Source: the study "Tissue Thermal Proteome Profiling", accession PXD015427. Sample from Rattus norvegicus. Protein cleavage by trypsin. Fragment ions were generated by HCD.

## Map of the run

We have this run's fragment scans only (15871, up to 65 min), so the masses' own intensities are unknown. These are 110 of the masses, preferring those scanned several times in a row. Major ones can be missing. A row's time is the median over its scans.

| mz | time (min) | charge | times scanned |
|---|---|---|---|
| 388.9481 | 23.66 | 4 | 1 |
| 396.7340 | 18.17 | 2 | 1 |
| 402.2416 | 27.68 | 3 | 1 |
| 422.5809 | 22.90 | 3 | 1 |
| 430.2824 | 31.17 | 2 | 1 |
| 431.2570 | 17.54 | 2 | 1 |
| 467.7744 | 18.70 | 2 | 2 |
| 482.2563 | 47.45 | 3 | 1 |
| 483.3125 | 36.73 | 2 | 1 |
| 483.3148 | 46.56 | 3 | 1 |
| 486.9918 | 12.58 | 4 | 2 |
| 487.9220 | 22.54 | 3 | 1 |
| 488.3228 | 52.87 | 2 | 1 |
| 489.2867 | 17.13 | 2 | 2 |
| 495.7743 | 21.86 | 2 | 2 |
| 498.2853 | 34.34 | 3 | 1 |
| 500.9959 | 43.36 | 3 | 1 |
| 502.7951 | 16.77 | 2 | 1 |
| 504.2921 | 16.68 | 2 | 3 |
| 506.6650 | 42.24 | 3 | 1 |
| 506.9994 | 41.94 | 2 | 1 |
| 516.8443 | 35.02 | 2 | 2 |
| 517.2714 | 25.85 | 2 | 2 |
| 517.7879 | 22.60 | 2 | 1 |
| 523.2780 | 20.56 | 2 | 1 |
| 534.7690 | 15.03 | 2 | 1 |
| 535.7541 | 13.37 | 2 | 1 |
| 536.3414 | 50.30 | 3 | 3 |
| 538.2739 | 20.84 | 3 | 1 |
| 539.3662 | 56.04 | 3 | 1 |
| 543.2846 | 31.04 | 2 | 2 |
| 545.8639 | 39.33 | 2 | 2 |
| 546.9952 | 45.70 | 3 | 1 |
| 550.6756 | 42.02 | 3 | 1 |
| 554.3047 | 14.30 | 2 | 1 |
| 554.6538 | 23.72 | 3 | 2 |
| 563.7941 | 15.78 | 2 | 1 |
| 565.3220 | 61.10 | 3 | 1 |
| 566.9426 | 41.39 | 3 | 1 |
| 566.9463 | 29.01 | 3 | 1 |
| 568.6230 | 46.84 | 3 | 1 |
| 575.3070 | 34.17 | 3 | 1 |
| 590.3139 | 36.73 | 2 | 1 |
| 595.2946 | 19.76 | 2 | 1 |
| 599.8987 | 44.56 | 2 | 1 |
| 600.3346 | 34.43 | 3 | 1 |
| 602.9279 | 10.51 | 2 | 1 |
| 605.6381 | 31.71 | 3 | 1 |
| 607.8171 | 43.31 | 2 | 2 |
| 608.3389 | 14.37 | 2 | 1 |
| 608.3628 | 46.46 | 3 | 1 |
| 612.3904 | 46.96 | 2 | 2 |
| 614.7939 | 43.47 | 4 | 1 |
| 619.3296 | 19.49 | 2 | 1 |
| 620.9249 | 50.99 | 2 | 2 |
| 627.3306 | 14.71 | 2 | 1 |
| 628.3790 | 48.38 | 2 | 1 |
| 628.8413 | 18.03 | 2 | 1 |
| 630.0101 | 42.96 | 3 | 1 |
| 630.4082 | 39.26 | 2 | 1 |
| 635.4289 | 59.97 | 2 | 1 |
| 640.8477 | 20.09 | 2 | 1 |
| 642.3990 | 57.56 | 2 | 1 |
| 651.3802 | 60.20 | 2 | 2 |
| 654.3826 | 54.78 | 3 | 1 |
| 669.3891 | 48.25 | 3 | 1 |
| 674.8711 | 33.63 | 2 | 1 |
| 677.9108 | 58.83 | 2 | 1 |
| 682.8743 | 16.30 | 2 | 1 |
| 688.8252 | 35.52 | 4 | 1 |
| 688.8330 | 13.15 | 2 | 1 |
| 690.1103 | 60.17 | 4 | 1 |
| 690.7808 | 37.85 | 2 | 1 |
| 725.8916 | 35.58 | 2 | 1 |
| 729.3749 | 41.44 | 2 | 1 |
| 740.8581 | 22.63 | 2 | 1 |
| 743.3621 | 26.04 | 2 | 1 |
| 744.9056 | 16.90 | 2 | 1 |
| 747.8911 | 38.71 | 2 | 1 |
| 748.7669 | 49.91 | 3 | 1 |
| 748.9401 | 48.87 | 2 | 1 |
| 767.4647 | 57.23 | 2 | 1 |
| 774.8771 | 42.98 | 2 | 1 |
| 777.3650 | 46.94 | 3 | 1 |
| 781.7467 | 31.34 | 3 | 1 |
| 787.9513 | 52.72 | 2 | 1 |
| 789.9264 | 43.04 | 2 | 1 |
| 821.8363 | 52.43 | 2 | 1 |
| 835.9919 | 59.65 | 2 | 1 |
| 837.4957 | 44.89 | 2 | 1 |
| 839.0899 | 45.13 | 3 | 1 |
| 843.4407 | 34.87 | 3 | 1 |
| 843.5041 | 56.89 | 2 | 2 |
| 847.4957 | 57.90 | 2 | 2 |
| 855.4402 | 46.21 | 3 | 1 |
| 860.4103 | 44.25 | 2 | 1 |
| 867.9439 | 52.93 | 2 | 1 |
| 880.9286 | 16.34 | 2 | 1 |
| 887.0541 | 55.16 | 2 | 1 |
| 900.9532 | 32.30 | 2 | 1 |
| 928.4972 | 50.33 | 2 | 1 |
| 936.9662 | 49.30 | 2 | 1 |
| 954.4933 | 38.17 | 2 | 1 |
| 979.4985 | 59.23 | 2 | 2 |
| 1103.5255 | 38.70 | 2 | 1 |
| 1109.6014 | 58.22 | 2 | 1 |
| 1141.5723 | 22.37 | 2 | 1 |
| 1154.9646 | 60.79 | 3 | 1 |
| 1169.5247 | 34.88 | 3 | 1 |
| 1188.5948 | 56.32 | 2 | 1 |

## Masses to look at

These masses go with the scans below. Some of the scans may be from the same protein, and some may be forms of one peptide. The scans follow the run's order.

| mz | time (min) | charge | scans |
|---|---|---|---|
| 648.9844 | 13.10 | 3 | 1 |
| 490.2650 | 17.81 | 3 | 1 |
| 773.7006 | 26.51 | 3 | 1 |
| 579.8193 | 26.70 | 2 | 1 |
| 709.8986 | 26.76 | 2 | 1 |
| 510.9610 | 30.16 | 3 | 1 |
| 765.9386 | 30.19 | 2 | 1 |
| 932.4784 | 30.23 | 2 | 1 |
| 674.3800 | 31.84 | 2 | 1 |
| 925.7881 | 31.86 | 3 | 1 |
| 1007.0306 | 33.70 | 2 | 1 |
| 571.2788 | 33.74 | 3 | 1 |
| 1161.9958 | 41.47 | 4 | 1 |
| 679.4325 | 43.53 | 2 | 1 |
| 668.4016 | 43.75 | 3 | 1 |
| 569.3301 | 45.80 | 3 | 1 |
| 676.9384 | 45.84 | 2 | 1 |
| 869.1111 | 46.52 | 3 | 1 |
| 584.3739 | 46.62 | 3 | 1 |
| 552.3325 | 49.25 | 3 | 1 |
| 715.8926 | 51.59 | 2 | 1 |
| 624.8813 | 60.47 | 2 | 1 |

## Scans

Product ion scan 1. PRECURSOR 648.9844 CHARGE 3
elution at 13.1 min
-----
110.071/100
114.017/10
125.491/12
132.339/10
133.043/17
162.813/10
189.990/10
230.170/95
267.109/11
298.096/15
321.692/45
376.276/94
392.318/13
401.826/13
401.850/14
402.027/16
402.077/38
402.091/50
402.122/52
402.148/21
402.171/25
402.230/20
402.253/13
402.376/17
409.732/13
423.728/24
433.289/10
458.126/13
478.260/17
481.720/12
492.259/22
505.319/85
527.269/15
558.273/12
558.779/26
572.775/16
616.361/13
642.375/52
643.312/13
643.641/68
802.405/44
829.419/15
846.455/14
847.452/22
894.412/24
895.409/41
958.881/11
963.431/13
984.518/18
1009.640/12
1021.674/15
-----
Interpreted peaks:
376.28,y1
505.32,y2
642.38,y3
321.69,y3++
802.41,y4
481.72,y5++
616.36,b3
846.46,b5
423.73,b5++
492.26,b6++
829.42,b5-NH3
643.31,precursor-NH3+++
458.13,internal HC[Carbamidomethyl]C[Carbamidomethyl]
110.07,Imm-H
133.04,Imm-C(cam)
230.17,tag ion
Sequence: [TMT6plex]-RTETEHC[Carbamidomethyl]C[Carbamidomethyl]HEK[TMT6plex], 0.99

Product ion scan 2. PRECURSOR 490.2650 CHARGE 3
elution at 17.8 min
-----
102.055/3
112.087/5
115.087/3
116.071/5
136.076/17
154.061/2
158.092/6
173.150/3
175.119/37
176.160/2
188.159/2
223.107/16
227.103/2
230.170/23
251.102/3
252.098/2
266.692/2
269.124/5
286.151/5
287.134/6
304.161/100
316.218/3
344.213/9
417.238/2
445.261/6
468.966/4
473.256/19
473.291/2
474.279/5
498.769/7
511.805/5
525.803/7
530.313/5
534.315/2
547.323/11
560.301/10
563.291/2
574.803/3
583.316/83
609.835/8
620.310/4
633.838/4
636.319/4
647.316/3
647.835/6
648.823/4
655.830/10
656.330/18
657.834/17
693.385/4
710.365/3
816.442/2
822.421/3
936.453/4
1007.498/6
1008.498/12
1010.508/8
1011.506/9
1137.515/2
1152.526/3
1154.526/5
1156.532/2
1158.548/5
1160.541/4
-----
Interpreted peaks:
175.12,y1
304.16,y2
417.24,y5++
498.77,y6++
563.29,y7++
344.21,b1
473.26,b2
636.32,b3
525.80,b5++
583.32,b6++
647.84,b7++
158.09,y1-NH3
286.15,y2-H2O
287.13,y2-NH3
816.44,y5-NH3
574.80,b6-NH3++
316.22,a1
445.26,a2
473.29,internal K[TMT6plex]D
530.31,internal GK[TMT6plex]D
102.06,Imm-E
112.09,Imm-R-NH3
136.08,Imm-Y
230.17,tag ion
Sequence: [TMT6plex]-NEYGK[TMT6plex]DER, 0.99

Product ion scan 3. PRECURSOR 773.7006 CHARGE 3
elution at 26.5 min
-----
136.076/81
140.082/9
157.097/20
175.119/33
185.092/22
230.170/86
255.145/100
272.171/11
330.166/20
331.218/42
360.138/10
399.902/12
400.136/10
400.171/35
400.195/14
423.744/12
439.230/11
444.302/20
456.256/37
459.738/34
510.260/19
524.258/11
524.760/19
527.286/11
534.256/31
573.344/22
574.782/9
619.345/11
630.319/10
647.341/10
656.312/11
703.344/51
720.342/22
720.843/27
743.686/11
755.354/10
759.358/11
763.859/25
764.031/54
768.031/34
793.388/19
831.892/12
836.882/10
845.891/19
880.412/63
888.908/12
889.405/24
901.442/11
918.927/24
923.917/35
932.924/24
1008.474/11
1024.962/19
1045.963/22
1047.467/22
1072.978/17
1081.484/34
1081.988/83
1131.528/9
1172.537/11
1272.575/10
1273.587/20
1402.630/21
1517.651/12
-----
Interpreted peaks:
175.12,y1
272.17,y2
456.26,y4
630.32,y6
793.39,y7
880.41,y8
1008.47,y9
1272.58,y11
836.88,y14++
534.26,b3
647.34,b4
459.74,b6++
524.26,b7++
574.78,b8++
656.31,b9++
720.34,b10++
763.86,b11++
888.91,b13++
1072.98,b17++
255.15,y2-NH3
439.23,y4-NH3
901.44,b6-NH3
1131.53,b8-NH3
755.35,b11-NH3++
923.92,b14-NH3++
619.35,a4
768.03,precursor-NH3+++
157.10,internal SP-CO
185.09,internal SP
136.08,Imm-Y
230.17,tag ion
720.84,b10++ M+1
889.41,b13++ M+1
Sequence: [TMT6plex]-SGC[Carbamidomethyl]IRDETYQSYSSPSPR, 0.99

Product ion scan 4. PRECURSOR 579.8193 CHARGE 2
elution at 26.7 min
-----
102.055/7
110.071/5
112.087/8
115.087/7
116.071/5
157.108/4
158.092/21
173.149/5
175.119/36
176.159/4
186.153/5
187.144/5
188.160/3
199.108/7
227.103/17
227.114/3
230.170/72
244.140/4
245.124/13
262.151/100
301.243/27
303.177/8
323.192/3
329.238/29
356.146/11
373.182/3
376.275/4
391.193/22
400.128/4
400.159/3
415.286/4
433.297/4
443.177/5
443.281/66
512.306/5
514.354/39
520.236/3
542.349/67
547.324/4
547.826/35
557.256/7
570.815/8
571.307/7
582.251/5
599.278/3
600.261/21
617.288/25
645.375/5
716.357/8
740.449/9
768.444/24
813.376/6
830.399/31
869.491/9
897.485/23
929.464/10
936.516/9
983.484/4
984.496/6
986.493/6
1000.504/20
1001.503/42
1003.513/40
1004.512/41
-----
Interpreted peaks:
175.12,y1
262.15,y2
391.19,y3
520.24,y4
617.29,y5
716.36,y6
830.40,y7
329.24,b1
443.28,b2
542.35,b3
768.44,b5
897.49,b6
157.11,y1-H2O
158.09,y1-NH3
244.14,y2-H2O
245.12,y2-NH3
373.18,y3-H2O
599.28,y5-H2O
600.26,y5-NH3
813.38,y7-NH3
301.24,a1
415.29,a2
514.35,a3
740.45,a5
869.49,a6
570.82,precursor-H2O++
571.31,precursor-NH3++
199.11,internal PE-CO
227.10,internal PE
356.15,internal PEE
443.18,internal PEES
102.06,Imm-E
112.09,Imm-R-NH3
230.17,tag ion
Sequence: [TMT6plex]-VNVPEESR, 0.99

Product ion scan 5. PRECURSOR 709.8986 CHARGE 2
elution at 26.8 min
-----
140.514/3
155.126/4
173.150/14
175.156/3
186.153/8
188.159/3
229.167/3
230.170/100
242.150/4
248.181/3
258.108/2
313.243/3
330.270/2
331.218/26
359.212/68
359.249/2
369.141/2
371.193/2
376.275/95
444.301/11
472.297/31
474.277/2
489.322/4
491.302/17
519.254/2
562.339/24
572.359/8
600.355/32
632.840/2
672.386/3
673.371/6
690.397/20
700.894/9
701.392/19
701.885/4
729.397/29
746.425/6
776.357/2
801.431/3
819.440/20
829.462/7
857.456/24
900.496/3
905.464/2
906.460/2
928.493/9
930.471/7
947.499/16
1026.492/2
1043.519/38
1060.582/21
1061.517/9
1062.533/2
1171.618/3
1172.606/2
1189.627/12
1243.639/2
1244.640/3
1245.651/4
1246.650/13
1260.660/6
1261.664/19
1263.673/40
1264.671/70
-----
Interpreted peaks:
376.28,y1
491.30,y2
562.34,y3
690.40,y4
819.44,y5
947.50,y6
1060.58,y7
359.21,b1
472.30,b2
600.36,b3
729.40,b4
857.46,b5
928.49,b6
1043.52,b7
359.25,y1-NH3
474.28,y2-NH3
672.39,y4-H2O
673.37,y4-NH3
801.43,y5-H2O
930.47,y6-NH3
1026.49,b7-NH3
331.22,a1
444.30,a2
572.36,a3
829.46,a5
900.50,a6
700.89,precursor-H2O++
242.15,internal LQ
258.11,internal QE
371.19,internal LQE
230.17,tag ion
Sequence: [TMT6plex]-ELQEQADK[TMT6plex], 0.99

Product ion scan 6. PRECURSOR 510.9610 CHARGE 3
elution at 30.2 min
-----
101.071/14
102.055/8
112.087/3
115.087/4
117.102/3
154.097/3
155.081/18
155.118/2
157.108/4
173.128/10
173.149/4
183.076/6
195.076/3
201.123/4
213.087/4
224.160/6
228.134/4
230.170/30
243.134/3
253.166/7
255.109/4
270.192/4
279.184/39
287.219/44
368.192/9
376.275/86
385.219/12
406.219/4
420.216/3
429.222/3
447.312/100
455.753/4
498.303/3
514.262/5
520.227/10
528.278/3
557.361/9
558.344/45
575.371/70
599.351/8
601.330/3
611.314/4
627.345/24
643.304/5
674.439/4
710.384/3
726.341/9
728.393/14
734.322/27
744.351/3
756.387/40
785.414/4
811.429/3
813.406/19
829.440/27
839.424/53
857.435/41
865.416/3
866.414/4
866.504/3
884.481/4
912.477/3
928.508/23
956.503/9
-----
Interpreted peaks:
376.28,y1
447.31,y2
224.16,y2++
575.37,y3
674.44,y4
385.22,b3
498.30,b4
627.35,b5
756.39,b6
857.44,b7
429.22,b7++
956.50,b8
557.36,y3-H2O
558.34,y3-NH3
368.19,b3-NH3
839.42,b7-H2O
420.22,b7-H2O++
201.12,a2
599.35,a5
728.39,a6
829.44,a7
928.51,a8
228.13,internal VQ
243.13,internal LE
270.19,internal RL
514.26,internal DRLE
528.28,internal RLEE
101.07,Imm-Q
102.06,Imm-E
112.09,Imm-R-NH3
230.17,tag ion
Sequence: LDRLEETVQAK[TMT6plex], 0.98

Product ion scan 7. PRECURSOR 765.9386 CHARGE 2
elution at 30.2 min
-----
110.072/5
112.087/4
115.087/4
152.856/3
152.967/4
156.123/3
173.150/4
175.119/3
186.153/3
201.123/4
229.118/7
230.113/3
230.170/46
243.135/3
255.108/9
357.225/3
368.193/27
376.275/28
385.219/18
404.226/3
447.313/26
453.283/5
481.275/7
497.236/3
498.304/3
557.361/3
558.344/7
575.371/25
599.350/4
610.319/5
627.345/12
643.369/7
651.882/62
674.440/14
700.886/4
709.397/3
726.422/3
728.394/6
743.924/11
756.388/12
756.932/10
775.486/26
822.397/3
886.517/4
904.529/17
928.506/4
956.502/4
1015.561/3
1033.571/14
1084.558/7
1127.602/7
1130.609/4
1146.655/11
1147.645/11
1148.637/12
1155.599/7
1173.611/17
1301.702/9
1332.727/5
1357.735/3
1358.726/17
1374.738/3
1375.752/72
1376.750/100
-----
The same neutral mass as scan 6, at another charge and at about the same time. Recurring here: scan 6's b4, b5, b6, b8, y1, y2, y3 and y4.
Interpreted peaks:
376.28,y1
447.31,y2
575.37,y3
674.44,y4
775.49,y5
904.53,y6
1033.57,y7
1146.66,y8
651.88,y9++
709.40,y10++
229.12,b2
385.22,b3
498.30,b4
627.35,b5
756.39,b6
956.50,b8
1084.56,b9
1155.60,b10
557.36,y3-H2O
558.34,y3-NH3
886.52,y6-H2O
1015.56,y7-H2O
643.37,y9-NH3++
700.89,y10-NH3++
368.19,b3-NH3
481.28,b4-NH3
610.32,b5-NH3
201.12,a2
357.23,a3
599.35,a5
728.39,a6
928.51,a8
1127.60,a10
756.93,precursor-H2O++
243.14,internal LE
112.09,Imm-R-NH3
230.17,tag ion
Sequence: LDRLEETVQAK[TMT6plex], 0.99

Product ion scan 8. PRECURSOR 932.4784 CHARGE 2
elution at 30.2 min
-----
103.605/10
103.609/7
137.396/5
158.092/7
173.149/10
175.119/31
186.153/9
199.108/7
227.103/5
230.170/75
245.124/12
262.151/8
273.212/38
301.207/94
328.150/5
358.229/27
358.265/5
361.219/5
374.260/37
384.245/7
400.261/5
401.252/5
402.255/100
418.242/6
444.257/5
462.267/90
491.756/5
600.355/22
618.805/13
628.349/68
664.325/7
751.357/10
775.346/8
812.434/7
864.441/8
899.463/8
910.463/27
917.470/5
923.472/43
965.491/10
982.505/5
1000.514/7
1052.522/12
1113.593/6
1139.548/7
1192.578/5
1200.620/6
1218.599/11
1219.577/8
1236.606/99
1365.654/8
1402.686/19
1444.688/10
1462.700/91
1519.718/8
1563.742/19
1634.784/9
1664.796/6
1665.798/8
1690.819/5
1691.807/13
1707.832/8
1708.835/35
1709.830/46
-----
Interpreted peaks:
175.12,y1
262.15,y2
361.22,y3
462.27,y4
664.33,y6
751.36,y7
864.44,y8
965.49,y9
1052.52,y10
1139.55,y11
1236.61,y12
618.81,y12++
1365.65,y13
1462.70,y14
1563.74,y15
301.21,b1
402.26,b2
628.35,b4
812.43,b6
899.46,b7
1000.51,b8
1113.59,b9
1200.62,b10
1402.69,b12
158.09,y1-NH3
245.12,y2-NH3
444.26,y4-H2O
1218.60,y12-H2O
1219.58,y12-NH3
1444.69,y14-H2O
384.25,b2-H2O
982.51,b8-H2O
273.21,a1
374.26,a2
600.36,a4
923.47,precursor-H2O++
199.11,internal TP
227.10,internal PE
328.15,internal TPE
230.17,tag ion
Sequence: [TMT6plex]-ATPEPSSTLSSDTVSR, 0.99

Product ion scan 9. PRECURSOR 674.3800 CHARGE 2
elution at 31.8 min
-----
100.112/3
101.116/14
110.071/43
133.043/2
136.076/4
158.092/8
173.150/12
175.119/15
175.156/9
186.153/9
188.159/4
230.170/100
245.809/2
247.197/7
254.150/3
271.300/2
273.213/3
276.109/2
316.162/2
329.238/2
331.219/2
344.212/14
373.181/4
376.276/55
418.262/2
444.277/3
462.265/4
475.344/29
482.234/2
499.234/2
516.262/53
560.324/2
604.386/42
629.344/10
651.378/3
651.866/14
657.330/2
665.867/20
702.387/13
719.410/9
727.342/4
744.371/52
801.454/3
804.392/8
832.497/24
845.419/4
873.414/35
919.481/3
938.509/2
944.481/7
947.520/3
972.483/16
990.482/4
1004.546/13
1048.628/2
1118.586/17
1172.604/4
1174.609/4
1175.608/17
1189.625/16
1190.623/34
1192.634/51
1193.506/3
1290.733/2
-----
Interpreted peaks:
376.28,y1
475.34,y2
604.39,y3
719.41,y4
832.50,y5
947.52,y6
1004.55,y7
344.21,b1
516.26,b3
629.34,b4
744.37,b5
873.41,b6
972.48,b7
702.39,y4-NH3
499.23,b3-NH3
727.34,b5-NH3
845.42,a6
665.87,precursor-NH3++
230.17,tag ion
Sequence: [TMT6plex]-NGDLDEVK[TMT6plex], 0.99

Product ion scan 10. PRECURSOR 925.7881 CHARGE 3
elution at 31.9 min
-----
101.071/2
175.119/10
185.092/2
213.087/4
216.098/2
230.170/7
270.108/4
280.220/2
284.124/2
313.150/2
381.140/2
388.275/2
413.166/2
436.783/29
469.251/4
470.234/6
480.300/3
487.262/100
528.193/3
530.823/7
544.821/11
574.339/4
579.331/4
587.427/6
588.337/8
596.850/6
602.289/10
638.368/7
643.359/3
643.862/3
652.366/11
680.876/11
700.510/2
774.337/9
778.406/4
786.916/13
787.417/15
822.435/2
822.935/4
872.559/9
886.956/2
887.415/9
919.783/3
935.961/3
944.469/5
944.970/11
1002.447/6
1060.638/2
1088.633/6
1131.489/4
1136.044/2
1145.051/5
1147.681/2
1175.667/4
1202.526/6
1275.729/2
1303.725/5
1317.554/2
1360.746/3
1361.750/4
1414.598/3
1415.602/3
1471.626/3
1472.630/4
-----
Interpreted peaks:
175.12,y1
487.26,y4
602.29,y5
774.34,y7
887.42,y8
1002.45,y9
1131.49,y10
1202.53,y11
1317.55,y12
1414.60,y13
1471.63,y14
587.43,b1
700.51,b2
872.56,b4
436.78,b4++
480.30,b5++
1088.63,b6
544.82,b6++
1175.67,b7
588.34,b7++
1303.73,b8
652.37,b8++
1360.75,b9
680.88,b9++
786.92,b11++
822.44,b12++
886.96,b13++
944.47,b14++
469.25,y4-H2O
470.23,y4-NH3
579.33,b7-H2O++
643.36,b8-H2O++
778.41,b11-NH3++
935.96,b14-NH3++
1136.04,b18-NH3++
1060.64,a6
1275.73,a8
919.78,precursor-NH3+++
185.09,internal PS
213.09,internal PD
216.10,internal SQ
270.11,internal GPD
284.12,internal PDA
313.15,internal PSQ
413.17,internal PDAE
528.19,internal PDAED
101.07,Imm-Q
230.17,tag ion
643.86,b8-H2O++ M+1
787.42,b11++ M+1
822.94,b12++ M+1
944.97,b14++ M+1
1361.75,b9 M+1
1415.60,y13 M+1
1472.63,y14 M+1
Sequence: [TMT6plex]-K[TMT6plex]LGDSESQGPDAEDLGDDPSQR selected as M+1, 0.99

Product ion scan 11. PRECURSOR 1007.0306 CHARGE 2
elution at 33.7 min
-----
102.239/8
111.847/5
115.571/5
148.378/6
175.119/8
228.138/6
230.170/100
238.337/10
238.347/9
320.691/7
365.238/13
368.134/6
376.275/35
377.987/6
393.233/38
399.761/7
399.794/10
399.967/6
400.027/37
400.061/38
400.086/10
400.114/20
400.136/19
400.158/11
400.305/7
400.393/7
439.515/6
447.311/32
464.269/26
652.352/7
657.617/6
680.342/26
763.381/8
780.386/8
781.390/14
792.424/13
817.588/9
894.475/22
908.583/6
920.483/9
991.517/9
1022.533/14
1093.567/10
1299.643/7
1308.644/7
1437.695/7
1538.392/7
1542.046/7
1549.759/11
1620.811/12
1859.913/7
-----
Interpreted peaks:
376.28,y1
447.31,y2
792.42,y5
920.48,y6
991.52,y7
1549.76,y12
1620.81,y13
393.23,b1
464.27,b2
680.34,b4
781.39,b5
894.48,b6
1022.53,b7
1093.57,b8
1308.64,b10
1437.70,b11
763.38,b5-H2O
365.24,a1
230.17,tag ion
Sequence: [TMT6plex]-YASETLQAQSEEAK[TMT6plex], 0.99

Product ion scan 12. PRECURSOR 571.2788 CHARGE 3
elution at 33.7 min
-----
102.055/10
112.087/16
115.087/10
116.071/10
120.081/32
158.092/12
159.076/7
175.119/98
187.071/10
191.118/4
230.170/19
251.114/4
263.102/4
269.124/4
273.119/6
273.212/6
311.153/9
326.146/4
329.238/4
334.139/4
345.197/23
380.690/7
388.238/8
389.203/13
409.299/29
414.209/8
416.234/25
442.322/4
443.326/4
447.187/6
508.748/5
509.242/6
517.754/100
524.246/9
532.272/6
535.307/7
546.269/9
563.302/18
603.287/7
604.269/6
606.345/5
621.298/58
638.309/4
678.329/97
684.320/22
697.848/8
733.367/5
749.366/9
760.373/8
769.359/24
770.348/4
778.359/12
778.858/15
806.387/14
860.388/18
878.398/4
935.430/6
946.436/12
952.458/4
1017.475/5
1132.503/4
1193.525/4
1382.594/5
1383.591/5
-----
Interpreted peaks:
175.12,y1
524.25,y4
621.30,y5
311.15,y5++
389.20,y6++
517.75,y9++
684.32,y12++
345.20,b1
416.23,b2
563.30,b3
678.33,b4
749.37,b5
806.39,b6
935.43,b7
546.27,b8++
638.31,b10++
769.36,b12++
158.09,y1-NH3
273.12,y2-NH3
603.29,y5-H2O
604.27,y5-NH3
760.37,y6-NH3
380.69,y6-NH3++
946.44,y8-NH3
1017.48,y9-NH3
508.75,y9-H2O++
509.24,y9-NH3++
1132.50,y10-NH3
388.24,a2
535.31,a3
159.08,internal DA-CO
187.07,internal DA
263.10,internal FD
334.14,internal AFD
414.21,internal AGER
447.19,internal PSFD
102.06,Imm-E
112.09,Imm-R-NH3
120.08,Imm-F
230.17,tag ion
Sequence: [TMT6plex]-DAFDAGERPSFDR, 0.99

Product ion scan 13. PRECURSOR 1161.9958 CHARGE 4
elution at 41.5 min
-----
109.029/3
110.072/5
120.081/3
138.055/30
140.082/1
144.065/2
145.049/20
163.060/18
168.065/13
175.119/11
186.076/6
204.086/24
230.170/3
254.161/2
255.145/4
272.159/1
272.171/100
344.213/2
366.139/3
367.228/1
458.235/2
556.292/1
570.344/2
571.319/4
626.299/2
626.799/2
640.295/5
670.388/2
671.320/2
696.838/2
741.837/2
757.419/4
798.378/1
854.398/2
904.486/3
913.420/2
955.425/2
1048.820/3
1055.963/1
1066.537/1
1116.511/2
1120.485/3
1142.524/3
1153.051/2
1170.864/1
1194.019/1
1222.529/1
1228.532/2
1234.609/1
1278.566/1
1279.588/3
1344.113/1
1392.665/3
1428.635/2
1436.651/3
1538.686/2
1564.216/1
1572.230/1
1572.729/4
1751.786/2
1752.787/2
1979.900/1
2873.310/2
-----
Interpreted peaks: -
Sequence: none found

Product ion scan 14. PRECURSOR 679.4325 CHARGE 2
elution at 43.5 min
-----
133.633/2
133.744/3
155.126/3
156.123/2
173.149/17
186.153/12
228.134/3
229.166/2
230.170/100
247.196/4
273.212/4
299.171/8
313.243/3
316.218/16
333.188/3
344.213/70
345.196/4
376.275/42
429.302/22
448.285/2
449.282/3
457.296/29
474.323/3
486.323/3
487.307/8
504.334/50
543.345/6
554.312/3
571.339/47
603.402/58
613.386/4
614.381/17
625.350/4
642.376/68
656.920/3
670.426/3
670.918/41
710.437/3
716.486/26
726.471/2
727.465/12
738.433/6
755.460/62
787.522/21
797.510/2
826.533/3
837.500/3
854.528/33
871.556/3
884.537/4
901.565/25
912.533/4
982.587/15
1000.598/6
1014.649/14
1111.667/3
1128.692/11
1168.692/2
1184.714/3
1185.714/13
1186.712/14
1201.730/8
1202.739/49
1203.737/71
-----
Interpreted peaks:
376.28,y1
504.33,y2
603.40,y3
716.49,y4
787.52,y5
901.57,y6
1014.65,y7
344.21,b1
457.30,b2
571.34,b3
642.38,b4
755.46,b5
854.53,b6
982.59,b7
486.32,y2-H2O
487.31,y2-NH3
884.54,y6-NH3
554.31,b3-NH3
625.35,b4-NH3
738.43,b5-NH3
837.50,b6-NH3
316.22,a1
429.30,a2
543.35,a3
614.38,a4
727.47,a5
826.53,a6
670.43,precursor-H2O++
670.92,precursor-NH3++
228.13,internal LN
299.17,internal LNA
230.17,tag ion
Sequence: [TMT6plex]-NLNAIVQK[TMT6plex], 0.99

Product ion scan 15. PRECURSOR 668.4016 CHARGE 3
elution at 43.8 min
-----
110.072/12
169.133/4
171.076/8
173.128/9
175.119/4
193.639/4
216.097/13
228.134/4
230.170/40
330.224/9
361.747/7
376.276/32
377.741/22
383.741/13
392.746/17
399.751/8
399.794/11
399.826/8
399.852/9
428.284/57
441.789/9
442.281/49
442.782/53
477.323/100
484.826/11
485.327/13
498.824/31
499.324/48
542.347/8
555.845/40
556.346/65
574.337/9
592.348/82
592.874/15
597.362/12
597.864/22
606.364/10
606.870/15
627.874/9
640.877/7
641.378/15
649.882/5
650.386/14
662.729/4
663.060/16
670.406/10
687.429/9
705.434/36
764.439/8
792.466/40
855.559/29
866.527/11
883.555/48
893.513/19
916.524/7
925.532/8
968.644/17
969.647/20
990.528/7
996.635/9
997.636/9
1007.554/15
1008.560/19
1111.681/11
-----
Interpreted peaks:
376.28,y1
477.32,y2
592.35,y3
705.43,y4
792.47,y5
893.51,y6
1007.55,y7
193.64,b1++
687.43,b4
392.75,b5++
883.56,b6
442.28,b6++
996.64,b7
498.82,b7++
555.85,b8++
606.36,b9++
649.88,b10++
574.34,y3-H2O
990.53,y7-NH3
670.41,b4-NH3
383.74,b5-H2O++
866.53,b6-NH3
597.36,b9-H2O++
640.88,b10-H2O++
855.56,a6
968.64,a7
662.73,precursor-NH3+++
216.10,internal NT
228.13,internal IN
230.17,tag ion
442.78,b6++ M+1
969.65,a7 M+1
997.64,b7 M+1
1008.56,y7 M+1
Sequence: [TMT6plex]-RLTSPVINTSLDTK[TMT6plex], 0.99

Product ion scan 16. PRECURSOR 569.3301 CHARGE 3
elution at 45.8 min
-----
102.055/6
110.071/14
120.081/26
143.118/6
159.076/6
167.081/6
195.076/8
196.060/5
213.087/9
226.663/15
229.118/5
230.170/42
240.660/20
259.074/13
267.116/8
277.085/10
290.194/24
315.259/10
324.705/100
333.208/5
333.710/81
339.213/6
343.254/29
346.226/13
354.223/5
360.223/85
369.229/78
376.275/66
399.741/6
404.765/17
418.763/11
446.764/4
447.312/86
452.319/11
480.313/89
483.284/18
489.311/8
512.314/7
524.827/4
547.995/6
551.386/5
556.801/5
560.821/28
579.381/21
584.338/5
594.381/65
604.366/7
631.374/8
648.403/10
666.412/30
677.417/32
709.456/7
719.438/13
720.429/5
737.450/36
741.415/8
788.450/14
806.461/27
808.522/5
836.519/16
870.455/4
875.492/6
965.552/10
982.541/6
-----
Interpreted peaks:
376.28,y1
447.31,y2
594.38,y3
741.42,y4
870.46,y5
343.25,b1
480.31,b2
240.66,b2++
579.38,b3
290.19,b3++
666.41,b4
333.71,b4++
737.45,b5
369.23,b5++
836.52,b6
418.76,b6++
965.55,b7
483.28,b7++
556.80,b8++
677.42,y4-CH4SO
806.46,y5-CH4SO
648.40,b4-H2O
324.71,b4-H2O++
719.44,b5-H2O
360.22,b5-H2O++
315.26,a1
452.32,a2
551.39,a3
709.46,a5
808.52,a6
548.00,precursor-CH4SO+++
159.08,internal SA
229.12,internal VE
259.07,internal EM[Oxidation]-H2O
277.09,internal EM[Oxidation]
102.06,Imm-E
110.07,Imm-H
120.08,Imm-F
230.17,tag ion
Sequence: [TMT6plex]-LHVSAVEM[Oxidation]FAK[TMT6plex], 0.99

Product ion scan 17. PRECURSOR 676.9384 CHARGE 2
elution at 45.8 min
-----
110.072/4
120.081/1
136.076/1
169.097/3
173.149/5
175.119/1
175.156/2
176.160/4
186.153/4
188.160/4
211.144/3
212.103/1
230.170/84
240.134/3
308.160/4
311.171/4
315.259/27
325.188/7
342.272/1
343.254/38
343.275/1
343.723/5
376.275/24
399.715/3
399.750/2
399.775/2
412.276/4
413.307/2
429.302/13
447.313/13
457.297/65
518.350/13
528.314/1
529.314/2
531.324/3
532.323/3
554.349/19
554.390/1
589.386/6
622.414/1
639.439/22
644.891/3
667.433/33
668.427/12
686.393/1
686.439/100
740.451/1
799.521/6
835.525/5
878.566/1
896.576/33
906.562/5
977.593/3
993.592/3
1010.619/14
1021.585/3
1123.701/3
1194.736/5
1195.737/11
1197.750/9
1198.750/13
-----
Interpreted peaks:
376.28,y1
447.31,y2
518.35,y3
589.39,y4
686.44,y5
343.72,y5++
799.52,y6
896.58,y7
1010.62,y8
343.25,b1
457.30,b2
554.35,b3
667.43,b4
835.53,b6
906.56,b7
977.59,b8
993.59,y8-NH3
315.26,a1
429.30,a2
639.44,a4
878.57,a7
668.43,precursor-NH3++
169.10,internal PA
211.14,internal PL
212.10,internal NP
240.13,internal PAA
311.17,internal PAAA
325.19,internal NPL
230.17,tag ion
Sequence: [TMT6plex]-LNPLPAAAK[TMT6plex], 0.99

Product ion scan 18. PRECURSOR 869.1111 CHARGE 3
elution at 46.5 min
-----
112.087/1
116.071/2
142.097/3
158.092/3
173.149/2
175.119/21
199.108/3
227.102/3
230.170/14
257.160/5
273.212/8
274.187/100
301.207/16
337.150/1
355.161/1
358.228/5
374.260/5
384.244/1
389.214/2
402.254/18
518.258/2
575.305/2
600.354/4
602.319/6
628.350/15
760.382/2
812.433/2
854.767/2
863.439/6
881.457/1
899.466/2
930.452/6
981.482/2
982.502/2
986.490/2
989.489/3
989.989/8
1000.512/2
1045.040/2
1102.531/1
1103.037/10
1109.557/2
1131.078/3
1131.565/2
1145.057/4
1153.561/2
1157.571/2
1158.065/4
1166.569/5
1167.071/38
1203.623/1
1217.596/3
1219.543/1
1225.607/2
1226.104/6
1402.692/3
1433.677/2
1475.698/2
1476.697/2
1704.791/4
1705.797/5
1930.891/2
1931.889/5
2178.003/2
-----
Relative to scan 8, the neutral mass is about 741.37 Da heavier. Shared peaks include scan 8's b1, b2, b4, b6, b7, b8, b12 and y1. Moved by the same mass, divided by the ion's charge: that scan's y4 to 1203.62 (y10 here), y12++ to 989.49 (y18++ here).
Interpreted peaks:
175.12,y1
274.19,y2
389.21,y3
518.26,y4
760.38,y6
1203.62,y10
602.32,y10++
989.49,y18++
1102.53,y20++
301.21,b1
402.25,b2
628.35,b4
812.43,b6
899.47,b7
1000.51,b8
1402.69,b12
1166.57,b20++
158.09,y1-NH3
257.16,y2-NH3
986.49,y8-NH3
1475.70,y13-NH3
384.24,b2-H2O
881.46,b7-H2O
982.50,b8-H2O
1157.57,b20-H2O++
1158.07,b20-NH3++
273.21,a1
374.26,a2
600.35,a4
863.44,precursor-NH3+++
199.11,internal TP
227.10,internal PE
112.09,Imm-R-NH3
230.17,tag ion
1476.70,y13-NH3 M+1
Sequence: [TMT6plex]-ATPEPSSTLSSDTVSRLEEDVR, 0.99

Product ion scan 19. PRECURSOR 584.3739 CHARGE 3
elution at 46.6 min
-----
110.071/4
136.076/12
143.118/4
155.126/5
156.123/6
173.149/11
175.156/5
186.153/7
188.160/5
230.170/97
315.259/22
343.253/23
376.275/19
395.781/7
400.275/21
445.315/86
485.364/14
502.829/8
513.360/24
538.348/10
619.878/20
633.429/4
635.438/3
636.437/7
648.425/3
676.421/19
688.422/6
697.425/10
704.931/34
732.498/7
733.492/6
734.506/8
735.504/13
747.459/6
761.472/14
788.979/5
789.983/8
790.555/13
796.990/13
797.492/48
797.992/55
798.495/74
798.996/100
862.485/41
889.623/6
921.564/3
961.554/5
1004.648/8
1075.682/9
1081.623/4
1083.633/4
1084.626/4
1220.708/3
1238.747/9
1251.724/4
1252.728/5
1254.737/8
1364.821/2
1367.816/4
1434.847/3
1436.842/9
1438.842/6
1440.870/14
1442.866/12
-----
Interpreted peaks:
376.28,y1
790.56,y3
395.78,y3++
889.62,y4
445.32,y4++
1004.65,y5
502.83,y5++
1075.68,y6
538.35,y6++
1238.75,y7
619.88,y7++
704.93,y9++
343.25,b1
400.28,b2
513.36,b3
676.42,b4
747.46,b5
862.49,b6
961.55,b7
688.42,b9++
315.26,a1
485.36,a3
648.43,a4
136.08,Imm-Y
230.17,tag ion
Sequence: [TMT6plex]-LGIYADVGK[TMT6plex]K[TMT6plex], 0.99

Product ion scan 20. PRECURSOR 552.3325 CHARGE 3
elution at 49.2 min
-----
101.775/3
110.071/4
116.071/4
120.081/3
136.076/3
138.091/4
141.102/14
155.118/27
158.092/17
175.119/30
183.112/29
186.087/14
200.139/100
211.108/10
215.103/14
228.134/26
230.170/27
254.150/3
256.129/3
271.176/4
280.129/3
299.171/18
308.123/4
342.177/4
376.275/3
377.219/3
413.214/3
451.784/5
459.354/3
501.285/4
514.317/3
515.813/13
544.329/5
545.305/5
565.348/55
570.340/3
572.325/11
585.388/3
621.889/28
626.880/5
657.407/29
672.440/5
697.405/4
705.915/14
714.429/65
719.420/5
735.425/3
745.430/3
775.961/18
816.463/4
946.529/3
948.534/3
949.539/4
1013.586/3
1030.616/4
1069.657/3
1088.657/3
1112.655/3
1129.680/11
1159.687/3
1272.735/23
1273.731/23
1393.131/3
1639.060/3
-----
Interpreted peaks:
175.12,y1
545.31,y4
451.78,y5++
1030.62,y6
515.81,y6++
1129.68,y7
565.35,y7++
621.89,y8++
657.41,y9++
714.43,y10++
514.32,y11+++
228.13,b2
342.18,b3
413.21,b4
158.09,y1-NH3
1013.59,y6-NH3
1112.66,y7-NH3
705.92,y10-NH3++
211.11,b2-NH3
200.14,a2
186.09,internal NA
299.17,internal LNA
585.39,internal VQK[TMT6plex]
230.17,tag ion
Sequence: NLNAIVQK[TMT6plex]LQER, 0.99

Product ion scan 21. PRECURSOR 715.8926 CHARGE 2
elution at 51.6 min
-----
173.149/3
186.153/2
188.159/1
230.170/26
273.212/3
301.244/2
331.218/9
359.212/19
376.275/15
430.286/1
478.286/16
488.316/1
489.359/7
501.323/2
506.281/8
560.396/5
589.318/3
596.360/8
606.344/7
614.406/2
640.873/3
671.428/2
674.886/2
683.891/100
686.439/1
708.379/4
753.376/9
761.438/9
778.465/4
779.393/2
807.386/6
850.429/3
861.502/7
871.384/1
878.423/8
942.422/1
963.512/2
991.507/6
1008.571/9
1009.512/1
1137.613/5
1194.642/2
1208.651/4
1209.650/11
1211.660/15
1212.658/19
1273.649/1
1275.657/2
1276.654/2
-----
Interpreted peaks:
376.28,y1
489.36,y2
560.40,y3
778.47,y4
359.21,b1
506.28,b2
871.38,b4
942.42,b5
761.44,y4-NH3
861.50,y5-CH4SO
1008.57,y6-CH4SO
589.32,b3-CH4SO
807.39,b4-CH4SO
878.42,b5-CH4SO
991.51,b6-CH4SO
331.22,a1
478.29,a2
683.89,precursor-CH4SO++
230.17,tag ion
Sequence: [TMT6plex]-EFM[Oxidation]W[Dioxidation]ALK[TMT6plex], 0.90

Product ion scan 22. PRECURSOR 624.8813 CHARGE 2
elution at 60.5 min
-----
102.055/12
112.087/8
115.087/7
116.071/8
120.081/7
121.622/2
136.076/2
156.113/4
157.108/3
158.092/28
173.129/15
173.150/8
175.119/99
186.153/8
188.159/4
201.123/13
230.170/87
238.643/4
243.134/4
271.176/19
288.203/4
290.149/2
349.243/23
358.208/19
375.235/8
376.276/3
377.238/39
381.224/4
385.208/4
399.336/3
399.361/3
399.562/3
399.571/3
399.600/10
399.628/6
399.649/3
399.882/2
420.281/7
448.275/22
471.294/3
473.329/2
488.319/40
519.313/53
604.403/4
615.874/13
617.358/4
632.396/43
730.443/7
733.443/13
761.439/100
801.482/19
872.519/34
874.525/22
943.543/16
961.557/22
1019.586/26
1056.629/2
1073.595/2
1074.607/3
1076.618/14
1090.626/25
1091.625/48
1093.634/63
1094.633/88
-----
Interpreted peaks:
175.12,y1
288.20,y2
375.24,y3
488.32,y4
617.36,y5
730.44,y6
801.48,y7
872.52,y8
377.24,b1
448.28,b2
519.31,b3
632.40,b4
761.44,b5
874.53,b6
961.56,b7
157.11,y1-H2O
158.09,y1-NH3
271.18,y2-NH3
358.21,y3-NH3
471.29,y4-NH3
943.54,b7-H2O
1056.63,b8-H2O
349.24,a1
420.28,a2
604.40,a4
733.44,a5
615.87,precursor-H2O++
173.13,internal IS-CO
201.12,internal IS
243.13,internal LE
385.21,internal AALE
102.06,Imm-E
112.09,Imm-R-NH3
120.08,Imm-F
230.17,tag ion
Sequence: [TMT6plex]-FAALEISLR, 0.99

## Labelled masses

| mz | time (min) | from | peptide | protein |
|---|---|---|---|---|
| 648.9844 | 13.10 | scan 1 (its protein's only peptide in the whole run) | [TMT6plex]-RTETEHC[Carbamidomethyl]C[Carbamidomethyl]HEK[TMT6plex] | Lrif1 (rests on one peptide) |
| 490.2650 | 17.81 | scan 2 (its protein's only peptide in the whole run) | [TMT6plex]-NEYGK[TMT6plex]DER | Ntrk2 (rests on one peptide) |
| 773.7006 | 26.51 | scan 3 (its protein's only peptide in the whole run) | [TMT6plex]-SGC[Carbamidomethyl]IRDETYQSYSSPSPR | Dmbt1 (rests on one peptide) |
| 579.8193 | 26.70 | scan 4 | [TMT6plex]-VNVPEESR | Add3 |
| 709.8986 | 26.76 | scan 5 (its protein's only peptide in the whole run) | [TMT6plex]-ELQEQADK[TMT6plex] | Vcpip1 (rests on one peptide) |
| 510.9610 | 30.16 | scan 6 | LDRLEETVQAK[TMT6plex] | Coro1a |
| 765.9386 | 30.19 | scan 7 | LDRLEETVQAK[TMT6plex] | Coro1a |
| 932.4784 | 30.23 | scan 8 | [TMT6plex]-ATPEPSSTLSSDTVSR | Coro1a |
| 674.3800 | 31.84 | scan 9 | [TMT6plex]-NGDLDEVK[TMT6plex] | Mtpn |
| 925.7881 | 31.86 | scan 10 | [TMT6plex]-K[TMT6plex]LGDSESQGPDAEDLGDDPSQR selected as M+1 | Mia3 |
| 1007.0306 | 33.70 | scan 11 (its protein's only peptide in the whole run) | [TMT6plex]-YASETLQAQSEEAK[TMT6plex] | Isy1 (rests on one peptide) |
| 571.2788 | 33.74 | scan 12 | [TMT6plex]-DAFDAGERPSFDR | Arhgap25 |
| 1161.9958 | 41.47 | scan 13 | unknown | - |
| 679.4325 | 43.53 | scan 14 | [TMT6plex]-NLNAIVQK[TMT6plex] | Coro1a |
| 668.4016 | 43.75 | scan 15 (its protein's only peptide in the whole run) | [TMT6plex]-RLTSPVINTSLDTK[TMT6plex] | Ankrd13a (rests on one peptide) |
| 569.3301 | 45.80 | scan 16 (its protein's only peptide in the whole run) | [TMT6plex]-LHVSAVEM[Oxidation]FAK[TMT6plex] | Ttc38 (rests on one peptide) |
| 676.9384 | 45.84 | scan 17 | [TMT6plex]-LNPLPAAAK[TMT6plex] | Mia3 |
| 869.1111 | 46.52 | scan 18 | [TMT6plex]-ATPEPSSTLSSDTVSRLEEDVR | Coro1a |
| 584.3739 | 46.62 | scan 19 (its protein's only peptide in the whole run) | [TMT6plex]-LGIYADVGK[TMT6plex]K[TMT6plex] | Gla (rests on one peptide) |
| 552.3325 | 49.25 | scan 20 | NLNAIVQK[TMT6plex]LQER | Coro1a |
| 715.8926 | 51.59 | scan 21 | [TMT6plex]-EFM[Oxidation]W[Dioxidation]ALK[TMT6plex] | Mtpn |
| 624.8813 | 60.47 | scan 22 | [TMT6plex]-FAALEISLR | Arhgap25 |

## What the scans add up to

- Scans 6, 7, 8, 14, 18 and 20: 5 peptides of Coronin-1A (Coro1a, Q91ZN1). These scans cover residues 417-461 of its 461 residues.
- Scans 9 and 21: 2 peptides of Myotrophin (Mtpn, P62775). These scans cover residues 5-19 of its 118 residues.
- Scans 10 and 17: 2 peptides of MIA SH3 domain ER export factor 3 (Mia3, A0ABK0LMS4). These scans cover residues 492-500 and 872-893 of its 1968 residues.
- Scans 12 and 22: 2 peptides of Rho GTPase activating protein 25 (Arhgap25, D3ZGL1). These scans cover residues 213-225 and 604-612 of its 648 residues.